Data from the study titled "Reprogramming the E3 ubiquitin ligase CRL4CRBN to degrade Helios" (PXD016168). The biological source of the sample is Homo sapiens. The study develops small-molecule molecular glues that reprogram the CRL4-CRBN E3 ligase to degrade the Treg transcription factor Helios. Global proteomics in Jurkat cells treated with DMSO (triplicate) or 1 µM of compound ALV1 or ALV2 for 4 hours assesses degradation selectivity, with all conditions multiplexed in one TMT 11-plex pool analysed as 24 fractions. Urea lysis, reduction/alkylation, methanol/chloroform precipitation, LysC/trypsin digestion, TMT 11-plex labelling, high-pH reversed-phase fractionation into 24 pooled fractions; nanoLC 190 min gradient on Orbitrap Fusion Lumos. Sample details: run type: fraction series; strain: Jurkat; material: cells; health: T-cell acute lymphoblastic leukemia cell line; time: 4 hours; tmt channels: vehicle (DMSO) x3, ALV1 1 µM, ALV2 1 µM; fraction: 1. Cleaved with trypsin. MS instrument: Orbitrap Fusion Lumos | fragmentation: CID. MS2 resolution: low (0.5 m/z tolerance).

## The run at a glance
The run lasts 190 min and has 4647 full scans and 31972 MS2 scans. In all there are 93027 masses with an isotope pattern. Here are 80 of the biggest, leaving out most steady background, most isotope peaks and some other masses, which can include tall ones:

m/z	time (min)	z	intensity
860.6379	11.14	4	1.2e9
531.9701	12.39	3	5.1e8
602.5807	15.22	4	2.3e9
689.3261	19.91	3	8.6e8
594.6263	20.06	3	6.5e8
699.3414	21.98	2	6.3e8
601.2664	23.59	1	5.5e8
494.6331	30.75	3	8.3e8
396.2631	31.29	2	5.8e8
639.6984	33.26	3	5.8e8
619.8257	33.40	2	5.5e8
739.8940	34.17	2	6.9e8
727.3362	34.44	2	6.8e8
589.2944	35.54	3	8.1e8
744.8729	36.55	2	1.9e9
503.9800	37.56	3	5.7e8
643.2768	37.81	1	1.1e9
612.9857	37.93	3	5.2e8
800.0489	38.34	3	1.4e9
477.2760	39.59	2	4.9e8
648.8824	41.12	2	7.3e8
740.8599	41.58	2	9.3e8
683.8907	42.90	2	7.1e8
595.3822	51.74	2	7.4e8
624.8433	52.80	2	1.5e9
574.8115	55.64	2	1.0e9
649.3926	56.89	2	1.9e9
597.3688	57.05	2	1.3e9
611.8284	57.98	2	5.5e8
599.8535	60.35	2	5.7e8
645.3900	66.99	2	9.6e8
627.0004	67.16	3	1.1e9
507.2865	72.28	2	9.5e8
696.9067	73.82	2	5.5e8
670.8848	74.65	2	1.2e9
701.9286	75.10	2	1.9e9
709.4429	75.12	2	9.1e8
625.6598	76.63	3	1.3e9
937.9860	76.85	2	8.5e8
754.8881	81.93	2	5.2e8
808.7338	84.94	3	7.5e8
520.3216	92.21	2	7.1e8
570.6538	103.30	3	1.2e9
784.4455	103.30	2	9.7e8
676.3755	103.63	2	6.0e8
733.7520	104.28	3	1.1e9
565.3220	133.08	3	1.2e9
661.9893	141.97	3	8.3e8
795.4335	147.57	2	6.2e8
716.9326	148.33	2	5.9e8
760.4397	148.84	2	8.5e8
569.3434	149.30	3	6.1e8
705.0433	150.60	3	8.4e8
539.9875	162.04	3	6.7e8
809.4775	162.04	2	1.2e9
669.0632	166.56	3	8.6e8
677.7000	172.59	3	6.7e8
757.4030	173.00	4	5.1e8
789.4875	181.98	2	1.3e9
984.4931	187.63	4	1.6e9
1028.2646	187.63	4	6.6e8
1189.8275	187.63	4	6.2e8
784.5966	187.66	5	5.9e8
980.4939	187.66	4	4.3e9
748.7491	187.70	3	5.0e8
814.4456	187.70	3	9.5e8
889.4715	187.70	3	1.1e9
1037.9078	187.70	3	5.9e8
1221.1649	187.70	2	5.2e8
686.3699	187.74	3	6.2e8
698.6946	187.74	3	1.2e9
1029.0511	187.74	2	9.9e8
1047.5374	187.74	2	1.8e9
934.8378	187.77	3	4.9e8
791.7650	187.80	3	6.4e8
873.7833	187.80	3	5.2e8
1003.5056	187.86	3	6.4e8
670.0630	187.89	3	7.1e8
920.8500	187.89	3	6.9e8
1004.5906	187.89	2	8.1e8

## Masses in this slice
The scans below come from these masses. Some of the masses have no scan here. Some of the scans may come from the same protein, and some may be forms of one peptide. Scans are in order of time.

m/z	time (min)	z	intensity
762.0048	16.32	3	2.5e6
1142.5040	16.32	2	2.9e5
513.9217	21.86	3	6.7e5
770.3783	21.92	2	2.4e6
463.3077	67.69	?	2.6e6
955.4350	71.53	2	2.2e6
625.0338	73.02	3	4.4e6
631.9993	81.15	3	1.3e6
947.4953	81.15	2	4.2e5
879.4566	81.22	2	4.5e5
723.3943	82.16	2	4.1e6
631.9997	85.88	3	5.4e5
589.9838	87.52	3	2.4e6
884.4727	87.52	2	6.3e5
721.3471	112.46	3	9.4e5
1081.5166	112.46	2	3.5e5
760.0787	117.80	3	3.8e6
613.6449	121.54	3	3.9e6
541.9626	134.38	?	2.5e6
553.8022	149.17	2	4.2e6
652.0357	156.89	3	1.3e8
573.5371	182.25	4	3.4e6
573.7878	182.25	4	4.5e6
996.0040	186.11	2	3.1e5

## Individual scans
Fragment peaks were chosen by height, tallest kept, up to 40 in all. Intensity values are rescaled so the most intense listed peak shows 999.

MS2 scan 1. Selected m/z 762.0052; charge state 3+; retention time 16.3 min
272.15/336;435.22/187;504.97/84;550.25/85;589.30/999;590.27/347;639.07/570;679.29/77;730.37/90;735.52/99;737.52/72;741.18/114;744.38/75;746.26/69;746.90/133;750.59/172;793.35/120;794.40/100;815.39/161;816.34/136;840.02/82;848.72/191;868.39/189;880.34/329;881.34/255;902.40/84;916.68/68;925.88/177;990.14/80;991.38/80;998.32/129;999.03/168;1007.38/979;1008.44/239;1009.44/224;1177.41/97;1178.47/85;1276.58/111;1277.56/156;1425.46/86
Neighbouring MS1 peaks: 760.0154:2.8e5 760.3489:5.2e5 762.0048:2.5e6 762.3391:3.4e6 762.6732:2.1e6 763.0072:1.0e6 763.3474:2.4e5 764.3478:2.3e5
Proposed peptide: [TMT6plex]-GSSQPESC[Carbamidomethyl]DVQSNEDYPR (confidence 0.99)
Fragment assignments: 272.15 -> y2; 435.22 -> y3; 550.25 -> y4; 679.29 -> y5; 793.35 -> y6; 880.34 -> y7; 1008.44 -> y8; 504.97 -> y8^2+; 735.52 -> y12^2+; 848.72 -> y14^2+; 815.39 -> b6; 902.40 -> b7; 1177.41 -> b9; 1276.58 -> b10; 639.07 -> b10^2+; 746.26 -> b12^2+; 925.88 -> b15^2+; 1007.38 -> b16^2+; 991.38 -> y8-17; 737.52 -> b12-18^2+; 589.30 -> b4 or b9^2+; 1178.47 -> b9 isotope

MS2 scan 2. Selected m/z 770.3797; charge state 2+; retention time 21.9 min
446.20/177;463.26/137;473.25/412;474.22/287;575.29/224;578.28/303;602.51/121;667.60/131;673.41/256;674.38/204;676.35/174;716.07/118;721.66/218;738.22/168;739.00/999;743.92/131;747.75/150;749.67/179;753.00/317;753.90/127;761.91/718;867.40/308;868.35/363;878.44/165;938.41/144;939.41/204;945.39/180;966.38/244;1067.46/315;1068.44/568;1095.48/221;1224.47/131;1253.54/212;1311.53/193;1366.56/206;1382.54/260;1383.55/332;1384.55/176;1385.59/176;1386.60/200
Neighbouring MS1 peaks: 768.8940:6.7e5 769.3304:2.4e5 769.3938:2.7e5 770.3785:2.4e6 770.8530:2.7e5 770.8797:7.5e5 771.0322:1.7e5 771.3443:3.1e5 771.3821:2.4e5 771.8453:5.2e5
Proposed peptide: [TMT6plex]-SEEYEAEGQLR (confidence 0.99)
Fragment assignments: 473.25 -> y4; 673.41 -> y6; 446.20 -> b2; 575.29 -> b3; 738.22 -> b4; 867.40 -> b5; 938.41 -> b6; 1067.46 -> b7

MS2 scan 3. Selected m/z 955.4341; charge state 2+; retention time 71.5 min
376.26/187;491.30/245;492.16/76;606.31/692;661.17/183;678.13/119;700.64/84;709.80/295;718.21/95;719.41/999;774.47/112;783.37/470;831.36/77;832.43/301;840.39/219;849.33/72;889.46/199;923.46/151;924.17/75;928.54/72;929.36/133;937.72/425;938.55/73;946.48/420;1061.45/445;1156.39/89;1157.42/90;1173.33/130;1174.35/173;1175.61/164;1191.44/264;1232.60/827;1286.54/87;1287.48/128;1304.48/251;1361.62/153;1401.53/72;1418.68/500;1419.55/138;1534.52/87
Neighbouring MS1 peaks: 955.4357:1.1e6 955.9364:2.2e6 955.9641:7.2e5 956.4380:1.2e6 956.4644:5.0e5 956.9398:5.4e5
Proposed peptide: DDNFGEGNDGGILDDK[TMT6plex] (confidence 0.99)
Fragment assignments: 376.26 -> y1; 491.30 -> y2; 606.31 -> y3; 719.41 -> y4; 832.43 -> y5; 889.46 -> y6; 1061.45 -> y8; 1175.61 -> y9; 1232.60 -> y10; 1361.62 -> y11; 1418.68 -> y12; 709.80 -> y12^2+; 783.37 -> y13^2+; 840.39 -> y14^2+; 492.16 -> b4; 678.13 -> b6; 849.33 -> b8; 1191.44 -> b12; 1304.48 -> b13; 1419.55 -> b14; 1534.52 -> b15; 928.54 -> y7-18; 774.47 -> y13-18^2+; 661.17 -> b6-17; 718.21 -> b7-17; 1173.33 -> b12-18; 1174.35 -> b12-17; 1286.54 -> b13-18; 1287.48 -> b13-17; 1401.53 -> b14-18

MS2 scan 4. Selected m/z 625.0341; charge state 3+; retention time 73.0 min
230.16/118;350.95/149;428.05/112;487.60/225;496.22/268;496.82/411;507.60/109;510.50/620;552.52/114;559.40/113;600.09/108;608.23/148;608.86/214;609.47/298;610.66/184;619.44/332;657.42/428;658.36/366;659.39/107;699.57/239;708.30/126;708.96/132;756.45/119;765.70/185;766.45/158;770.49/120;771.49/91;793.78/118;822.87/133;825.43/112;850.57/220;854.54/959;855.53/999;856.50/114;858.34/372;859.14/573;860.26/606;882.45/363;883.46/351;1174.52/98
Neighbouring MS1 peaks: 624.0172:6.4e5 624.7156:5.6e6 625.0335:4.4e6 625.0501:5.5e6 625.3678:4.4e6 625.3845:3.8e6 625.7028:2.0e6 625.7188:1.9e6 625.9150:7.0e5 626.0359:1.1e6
Proposed peptide: [TMT6plex]-ASPATPAGHPVSGLLLR (confidence 0.90)
Fragment assignments: 854.54 -> y8; 428.05 -> y8^2+; 657.42 -> b5; 825.43 -> b7; 882.45 -> b8; 510.50 -> b9^2+; 608.23 -> b11^2+; 793.78 -> b15^2+; 619.44 -> p-18^3+

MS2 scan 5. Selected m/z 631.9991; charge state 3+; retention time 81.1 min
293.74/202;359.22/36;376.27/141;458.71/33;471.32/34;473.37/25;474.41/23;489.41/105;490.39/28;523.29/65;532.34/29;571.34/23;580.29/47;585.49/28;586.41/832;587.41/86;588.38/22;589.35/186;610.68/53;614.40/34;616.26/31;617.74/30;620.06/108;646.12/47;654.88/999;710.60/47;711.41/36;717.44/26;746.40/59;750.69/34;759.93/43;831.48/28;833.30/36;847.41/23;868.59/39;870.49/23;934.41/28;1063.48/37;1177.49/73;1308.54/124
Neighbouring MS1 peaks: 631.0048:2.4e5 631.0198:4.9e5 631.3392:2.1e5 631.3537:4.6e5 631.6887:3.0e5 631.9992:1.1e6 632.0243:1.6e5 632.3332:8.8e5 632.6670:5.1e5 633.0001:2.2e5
Proposed peptide: [TMT6plex]-AGLN[Deamidated]C[Carbamidomethyl]STENMPIK[TMT6plex] (confidence 0.90)
Fragment assignments: 376.27 -> y1; 489.41 -> y2; 586.41 -> y3; 717.44 -> y4; 831.48 -> y5; 746.40 -> b5; 833.30 -> b6; 934.41 -> b7; 1063.48 -> b8; 532.34 -> b8^2+; 1177.49 -> b9; 589.35 -> b9^2+; 1308.54 -> b10; 458.71 -> b7-18^2+; 580.29 -> b9-18^2+; 293.74 -> y3^2+ or b4^2+; 654.88 -> y9^2+ or b10^2+; 490.39 -> y2 isotope; 587.41 -> y3 isotope

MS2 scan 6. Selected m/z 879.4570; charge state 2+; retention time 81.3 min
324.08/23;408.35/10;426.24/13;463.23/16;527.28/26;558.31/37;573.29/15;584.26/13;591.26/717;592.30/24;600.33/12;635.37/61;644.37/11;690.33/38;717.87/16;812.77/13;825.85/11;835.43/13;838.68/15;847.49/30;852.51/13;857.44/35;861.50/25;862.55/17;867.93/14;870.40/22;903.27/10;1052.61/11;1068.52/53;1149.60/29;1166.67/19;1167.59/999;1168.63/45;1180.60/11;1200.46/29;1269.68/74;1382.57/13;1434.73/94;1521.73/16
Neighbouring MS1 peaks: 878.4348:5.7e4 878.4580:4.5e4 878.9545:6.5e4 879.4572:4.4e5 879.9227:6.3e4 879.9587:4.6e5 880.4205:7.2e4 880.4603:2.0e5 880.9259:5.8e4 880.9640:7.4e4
Proposed peptide: [TMT6plex]-AVGTPGGGGGGAVPGISAM[Oxidation] (confidence 0.90)
Fragment assignments: 324.08 -> y3; 591.26 -> y6; 690.33 -> y7; 1200.46 -> y15; 558.31 -> b4; 1068.52 -> b12; 1167.59 -> b13; 1434.73 -> b16; 857.44 -> y10-18; 1149.60 -> b13-18; 870.40 -> p-18^2+; 592.30 -> y6 isotope; 1168.63 -> b13 isotope

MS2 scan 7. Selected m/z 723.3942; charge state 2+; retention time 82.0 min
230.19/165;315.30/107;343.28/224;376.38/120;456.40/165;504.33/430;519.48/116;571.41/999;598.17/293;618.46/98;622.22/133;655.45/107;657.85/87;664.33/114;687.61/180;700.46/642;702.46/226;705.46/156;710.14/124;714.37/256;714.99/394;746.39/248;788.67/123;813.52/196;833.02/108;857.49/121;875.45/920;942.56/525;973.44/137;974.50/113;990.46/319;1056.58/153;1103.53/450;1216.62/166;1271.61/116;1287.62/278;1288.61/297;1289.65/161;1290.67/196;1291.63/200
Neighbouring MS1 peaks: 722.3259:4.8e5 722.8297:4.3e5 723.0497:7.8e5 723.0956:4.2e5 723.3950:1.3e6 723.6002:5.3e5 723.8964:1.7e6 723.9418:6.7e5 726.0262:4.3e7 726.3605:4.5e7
Proposed peptide: [TMT6plex]-LIDELENSQR (confidence 0.99)
Fragment assignments: 504.33 -> y4; 746.39 -> y6; 875.45 -> y7; 990.46 -> y8; 1103.53 -> y9; 343.28 -> b1; 456.40 -> b2; 571.41 -> b3; 700.46 -> b4; 813.52 -> b5; 942.56 -> b6; 1056.58 -> b7; 1271.61 -> b9; 857.49 -> y7-18; 973.44 -> y8-17; 315.30 -> a1; 714.37 -> p-18^2+

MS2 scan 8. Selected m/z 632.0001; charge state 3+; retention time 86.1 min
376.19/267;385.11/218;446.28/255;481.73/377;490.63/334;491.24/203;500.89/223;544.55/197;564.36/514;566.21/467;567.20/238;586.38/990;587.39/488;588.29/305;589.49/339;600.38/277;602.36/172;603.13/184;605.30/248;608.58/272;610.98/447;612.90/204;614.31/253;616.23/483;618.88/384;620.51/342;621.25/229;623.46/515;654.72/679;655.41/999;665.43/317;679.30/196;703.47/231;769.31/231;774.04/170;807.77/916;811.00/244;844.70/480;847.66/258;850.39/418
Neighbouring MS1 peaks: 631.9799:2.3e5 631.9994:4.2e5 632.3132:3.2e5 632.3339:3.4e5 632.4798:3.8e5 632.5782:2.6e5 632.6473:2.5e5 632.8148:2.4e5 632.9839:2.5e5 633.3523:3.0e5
Proposed peptide: [TMT6plex]-AGLNC[Carbamidomethyl]STEN[Deamidated]MPIK[TMT6plex] (confidence 0.25)
Fragment assignments: 376.19 -> y1; 586.38 -> y3; 481.73 -> y6^2+; 769.31 -> y11^2+; 589.49 -> b9^2+; 654.72 -> b10^2+; 703.47 -> b11^2+ or y10-18^2+; 587.39 -> y3 isotope

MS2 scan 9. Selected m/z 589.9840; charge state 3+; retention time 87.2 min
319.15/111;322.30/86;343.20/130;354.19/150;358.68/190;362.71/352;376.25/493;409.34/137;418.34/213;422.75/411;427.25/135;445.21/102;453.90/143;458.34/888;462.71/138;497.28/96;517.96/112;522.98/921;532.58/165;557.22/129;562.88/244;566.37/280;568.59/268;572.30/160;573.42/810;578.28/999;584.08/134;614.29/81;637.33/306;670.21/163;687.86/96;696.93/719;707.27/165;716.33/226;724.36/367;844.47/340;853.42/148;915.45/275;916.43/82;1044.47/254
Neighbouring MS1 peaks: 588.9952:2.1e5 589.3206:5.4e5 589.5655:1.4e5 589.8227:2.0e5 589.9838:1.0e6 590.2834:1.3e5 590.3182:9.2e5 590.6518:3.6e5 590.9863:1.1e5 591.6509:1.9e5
Proposed peptide: [TMT6plex]-LPFEQAESNM[Oxidation]K[TMT6plex] (confidence 0.99)
Fragment assignments: 376.25 -> y1; 637.33 -> y3; 319.15 -> y3^2+; 724.36 -> y4; 362.71 -> y4^2+; 853.42 -> y5; 427.25 -> y5^2+; 462.71 -> y6^2+; 343.20 -> b1; 716.33 -> b4; 844.47 -> b5; 422.75 -> b5^2+; 915.45 -> b6; 458.34 -> b6^2+; 1044.47 -> b7; 522.98 -> b7^2+; 566.37 -> b8^2+; 696.93 -> b10^2+; 418.34 -> y5-18^2+; 453.90 -> y6-18^2+; 614.29 -> b9-18^2+; 687.86 -> b10-18^2+; 584.08 -> p-18^3+; 916.43 -> b6 isotope

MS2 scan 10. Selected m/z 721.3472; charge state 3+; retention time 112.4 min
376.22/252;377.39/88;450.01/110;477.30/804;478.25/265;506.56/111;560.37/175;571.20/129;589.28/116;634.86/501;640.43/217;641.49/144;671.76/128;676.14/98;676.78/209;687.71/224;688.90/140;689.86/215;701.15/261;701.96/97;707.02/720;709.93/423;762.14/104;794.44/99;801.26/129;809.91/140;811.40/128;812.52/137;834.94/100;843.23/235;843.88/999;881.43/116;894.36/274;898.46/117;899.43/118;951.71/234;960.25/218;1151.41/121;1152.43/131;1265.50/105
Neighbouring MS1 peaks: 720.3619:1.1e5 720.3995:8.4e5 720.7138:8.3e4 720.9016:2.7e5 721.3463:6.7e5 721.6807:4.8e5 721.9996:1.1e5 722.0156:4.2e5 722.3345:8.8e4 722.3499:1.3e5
Proposed peptide: ENPGFDFSGAEISGNYTK[TMT6plex] (confidence 0.99)
Fragment assignments: 376.22 -> y1; 477.30 -> y2; 640.43 -> y3; 811.40 -> y5; 898.46 -> y6; 450.01 -> y6^2+; 506.56 -> y7^2+; 634.86 -> y10^2+; 960.25 -> y16^2+; 894.36 -> b8; 1151.41 -> b11; 676.78 -> b13^2+; 762.14 -> b15^2+; 843.23 -> b16^2+; 794.44 -> y5-17; 881.43 -> y6-17; 377.39 -> y1 isotope; 478.25 -> y2 isotope

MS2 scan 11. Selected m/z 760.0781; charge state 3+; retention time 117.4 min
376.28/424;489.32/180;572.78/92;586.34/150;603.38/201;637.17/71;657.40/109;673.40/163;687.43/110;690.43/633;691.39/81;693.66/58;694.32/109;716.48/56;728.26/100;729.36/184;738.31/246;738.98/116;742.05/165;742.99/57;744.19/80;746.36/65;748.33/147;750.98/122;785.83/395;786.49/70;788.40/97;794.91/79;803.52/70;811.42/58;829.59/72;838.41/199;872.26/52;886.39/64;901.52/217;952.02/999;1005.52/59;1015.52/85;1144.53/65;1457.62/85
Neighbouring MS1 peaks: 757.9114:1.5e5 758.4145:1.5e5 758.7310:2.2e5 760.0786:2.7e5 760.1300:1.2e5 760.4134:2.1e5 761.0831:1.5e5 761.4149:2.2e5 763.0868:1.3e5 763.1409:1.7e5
Proposed peptide: [TMT6plex]-NEITTLNEEDSISNLK[TMT6plex] (confidence 0.99)
Fragment assignments: 376.28 -> y1; 489.32 -> y2; 603.38 -> y3; 690.43 -> y4; 803.52 -> y5; 1005.52 -> y7; 746.36 -> y11^2+; 586.34 -> b3; 687.43 -> b4; 788.40 -> b5; 901.52 -> b6; 1015.52 -> b7; 1144.53 -> b8; 572.78 -> b8^2+; 738.31 -> b11^2+; 794.91 -> b12^2+; 952.02 -> b15^2+; 673.40 -> y4-17; 1457.62 -> b11-18; 729.36 -> b11-18^2+; 785.83 -> b12-18^2+; 829.59 -> b13-18^2+; 886.39 -> b14-18^2+; 691.39 -> y4 isotope

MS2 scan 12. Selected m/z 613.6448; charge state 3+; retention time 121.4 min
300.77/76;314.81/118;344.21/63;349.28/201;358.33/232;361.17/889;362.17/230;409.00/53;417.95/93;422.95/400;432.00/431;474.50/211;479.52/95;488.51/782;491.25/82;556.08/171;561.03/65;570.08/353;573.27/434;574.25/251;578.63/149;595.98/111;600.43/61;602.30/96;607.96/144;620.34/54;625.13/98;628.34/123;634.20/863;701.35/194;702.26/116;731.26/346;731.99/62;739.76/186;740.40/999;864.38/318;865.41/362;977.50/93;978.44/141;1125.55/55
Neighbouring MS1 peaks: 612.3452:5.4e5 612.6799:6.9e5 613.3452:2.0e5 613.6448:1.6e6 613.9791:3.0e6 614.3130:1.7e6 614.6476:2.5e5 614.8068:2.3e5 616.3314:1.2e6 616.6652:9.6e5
Proposed peptide: [TMT6plex]-NFHSFLYQPDWR (confidence 0.99)
Fragment assignments: 361.17 -> y2; 573.27 -> y4; 701.35 -> y5; 864.38 -> y6; 977.50 -> y7; 491.25 -> b2; 628.34 -> b3; 314.81 -> b3^2+; 358.33 -> b4^2+; 432.00 -> b5^2+; 488.51 -> b6^2+; 570.08 -> b7^2+; 634.20 -> b8^2+; 561.03 -> b7-18^2+; 600.43 -> a3; 607.96 -> p-18^3+; 362.17 -> y2 isotope; 702.26 -> y5 isotope

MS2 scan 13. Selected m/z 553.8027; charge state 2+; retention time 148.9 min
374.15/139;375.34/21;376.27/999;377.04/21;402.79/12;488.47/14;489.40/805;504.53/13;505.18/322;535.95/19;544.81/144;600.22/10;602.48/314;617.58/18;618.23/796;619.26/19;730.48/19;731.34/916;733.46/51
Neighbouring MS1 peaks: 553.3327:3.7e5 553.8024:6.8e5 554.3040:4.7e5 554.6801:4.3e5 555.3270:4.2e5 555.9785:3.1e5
Proposed peptide: [TMT6plex]-M[Oxidation]LGAQWR (confidence 0.80)
Fragment assignments: 489.40 -> y3; 618.23 -> b4; 544.81 -> p-18^2+; 619.26 -> b4 isotope

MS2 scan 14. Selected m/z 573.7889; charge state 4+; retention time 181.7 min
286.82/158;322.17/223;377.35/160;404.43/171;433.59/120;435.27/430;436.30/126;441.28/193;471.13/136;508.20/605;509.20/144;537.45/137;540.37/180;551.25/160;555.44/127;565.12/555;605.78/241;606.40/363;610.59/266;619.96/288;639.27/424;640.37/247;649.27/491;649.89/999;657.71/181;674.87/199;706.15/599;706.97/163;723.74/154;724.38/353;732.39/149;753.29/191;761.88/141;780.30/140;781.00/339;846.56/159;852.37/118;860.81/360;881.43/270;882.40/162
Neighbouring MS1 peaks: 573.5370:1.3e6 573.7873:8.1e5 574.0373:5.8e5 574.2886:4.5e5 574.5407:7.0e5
Proposed peptide: [TMT6plex]-DYMNQLSHEVLC[Carbamidomethyl]HIFR picked at isotope +1 (confidence 0.98)
Fragment assignments: 322.17 -> y2; 435.27 -> y3; 286.82 -> y4^2+; 732.39 -> y5; 537.45 -> y8^2+; 605.78 -> y9^2+; 649.27 -> y10^2+; 706.15 -> y11^2+; 508.20 -> b2; 639.27 -> b3; 753.29 -> b4; 881.43 -> b5; 723.74 -> b10^2+; 780.30 -> b11^2+; 860.81 -> b12^2+; 436.30 -> y3 isotope; 509.20 -> b2 isotope; 882.40 -> b5 isotope

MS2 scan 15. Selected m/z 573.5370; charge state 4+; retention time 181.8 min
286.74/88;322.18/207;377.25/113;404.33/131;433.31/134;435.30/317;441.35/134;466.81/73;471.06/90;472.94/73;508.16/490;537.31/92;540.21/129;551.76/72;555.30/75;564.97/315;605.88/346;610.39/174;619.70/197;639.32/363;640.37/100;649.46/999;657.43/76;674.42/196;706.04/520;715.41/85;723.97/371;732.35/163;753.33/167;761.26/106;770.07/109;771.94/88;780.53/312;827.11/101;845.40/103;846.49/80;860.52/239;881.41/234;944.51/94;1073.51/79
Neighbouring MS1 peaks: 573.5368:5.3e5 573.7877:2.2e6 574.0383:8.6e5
Proposed peptide: [TMT6plex]-DYMNQLSHEVLC[Carbamidomethyl]HIFR (confidence 0.99)
Fragment assignments: 322.18 -> y2; 435.30 -> y3; 286.74 -> y4^2+; 732.35 -> y5; 845.40 -> y6; 944.51 -> y7; 472.94 -> y7^2+; 1073.51 -> y8; 537.31 -> y8^2+; 605.88 -> y9^2+; 404.33 -> y9^3+; 649.46 -> y10^2+; 433.31 -> y10^3+; 706.04 -> y11^2+; 471.06 -> y11^3+; 770.07 -> y12^2+; 827.11 -> y13^2+; 551.76 -> y13^3+; 508.16 -> b2; 639.32 -> b3; 753.33 -> b4; 377.25 -> b4^2+; 881.41 -> b5; 441.35 -> b5^2+; 674.42 -> b9^2+; 723.97 -> b10^2+; 780.53 -> b11^2+; 860.52 -> b12^2+; 619.70 -> b13^3+; 657.43 -> b14^3+; 555.30 -> y4-17; 640.37 -> b3 isotope

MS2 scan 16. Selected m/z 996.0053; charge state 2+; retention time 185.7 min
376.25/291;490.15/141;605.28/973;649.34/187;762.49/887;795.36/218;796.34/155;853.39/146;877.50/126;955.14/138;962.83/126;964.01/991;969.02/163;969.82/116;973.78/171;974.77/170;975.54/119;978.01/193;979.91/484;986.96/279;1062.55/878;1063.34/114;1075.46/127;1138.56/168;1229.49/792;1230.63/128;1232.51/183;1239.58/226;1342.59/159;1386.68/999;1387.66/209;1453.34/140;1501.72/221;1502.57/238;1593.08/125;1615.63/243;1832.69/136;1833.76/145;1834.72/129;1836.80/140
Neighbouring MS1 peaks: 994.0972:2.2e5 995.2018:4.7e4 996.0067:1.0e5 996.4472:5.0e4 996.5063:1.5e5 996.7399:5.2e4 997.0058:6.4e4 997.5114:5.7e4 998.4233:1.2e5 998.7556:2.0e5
Proposed peptide: [TMT6plex]-MEDFTFNDLC[Carbamidomethyl]IK[TMT6plex] (confidence 0.99)
Fragment assignments: 376.25 -> y1; 649.34 -> y3; 762.49 -> y4; 877.50 -> y5; 1138.56 -> y7; 1239.58 -> y8; 1386.68 -> y9; 1501.72 -> y10; 490.15 -> b2; 605.28 -> b3; 853.39 -> b5; 1229.49 -> b8; 1342.59 -> b9; 1502.57 -> b10; 1615.63 -> b11; 986.96 -> p-18^2+; 1230.63 -> b8 isotope; 1387.66 -> y9 isotope

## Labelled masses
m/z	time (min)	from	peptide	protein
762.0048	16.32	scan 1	[TMT6plex]-GSSQPESC[Carbamidomethyl]DVQSNEDYPR	FBXO38
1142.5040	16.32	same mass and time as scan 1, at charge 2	[TMT6plex]-GSSQPESC[Carbamidomethyl]DVQSNEDYPR	FBXO38
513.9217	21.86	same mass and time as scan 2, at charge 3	[TMT6plex]-SEEYEAEGQLR	NIN
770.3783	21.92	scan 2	[TMT6plex]-SEEYEAEGQLR	NIN
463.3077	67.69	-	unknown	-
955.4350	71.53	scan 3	DDNFGEGNDGGILDDK[TMT6plex]	RAD21
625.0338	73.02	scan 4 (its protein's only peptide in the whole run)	[TMT6plex]-ASPATPAGHPVSGLLLR	FBRSL1 (rests on one peptide)
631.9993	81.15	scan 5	[TMT6plex]-AGLN[Deamidated]C[Carbamidomethyl]STENMPIK[TMT6plex]	EIF2S1
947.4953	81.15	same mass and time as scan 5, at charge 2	[TMT6plex]-AGLN[Deamidated]C[Carbamidomethyl]STENMPIK[TMT6plex]	EIF2S1
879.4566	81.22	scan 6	[TMT6plex]-AVGTPGGGGGGAVPGISAM[Oxidation]	PRRC2A
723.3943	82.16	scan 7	[TMT6plex]-LIDELENSQR	KIF21B
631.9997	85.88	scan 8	[TMT6plex]-AGLNC[Carbamidomethyl]STEN[Deamidated]MPIK[TMT6plex] (only a guess)	EIF2S1, if the peptide is right
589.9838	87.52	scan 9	[TMT6plex]-LPFEQAESNM[Oxidation]K[TMT6plex]	VPS11
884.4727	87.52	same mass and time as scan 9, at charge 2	[TMT6plex]-LPFEQAESNM[Oxidation]K[TMT6plex]	VPS11
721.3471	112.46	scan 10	ENPGFDFSGAEISGNYTK[TMT6plex]	NUDCD2
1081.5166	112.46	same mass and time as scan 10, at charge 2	ENPGFDFSGAEISGNYTK[TMT6plex]	NUDCD2
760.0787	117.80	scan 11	[TMT6plex]-NEITTLNEEDSISNLK[TMT6plex]	NIN
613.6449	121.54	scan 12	[TMT6plex]-NFHSFLYQPDWR	FDFT1
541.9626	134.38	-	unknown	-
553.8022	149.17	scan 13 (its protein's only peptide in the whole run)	[TMT6plex]-M[Oxidation]LGAQWR (uncertain)	MATR3, if the peptide is right (rests on one peptide)
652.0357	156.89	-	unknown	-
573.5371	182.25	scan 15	[TMT6plex]-DYMNQLSHEVLC[Carbamidomethyl]HIFR	FBXO38
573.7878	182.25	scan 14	[TMT6plex]-DYMNQLSHEVLC[Carbamidomethyl]HIFR picked at isotope +1	FBXO38
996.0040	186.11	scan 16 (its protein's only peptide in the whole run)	[TMT6plex]-MEDFTFNDLC[Carbamidomethyl]IK[TMT6plex]	SNAPC3 (rests on one peptide)

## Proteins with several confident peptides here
- Scans 1, 14 and 15: 2 peptides of F-box only protein 38 (FBXO38, Q6PIJ6). These scans cover residues 28-43 and 848-865 of its 1188 residues.
- Scans 2 and 11: 2 peptides of Ninein (NIN, Q8N4C6). These scans cover residues 152-162 and 1528-1543 of its 2090 residues.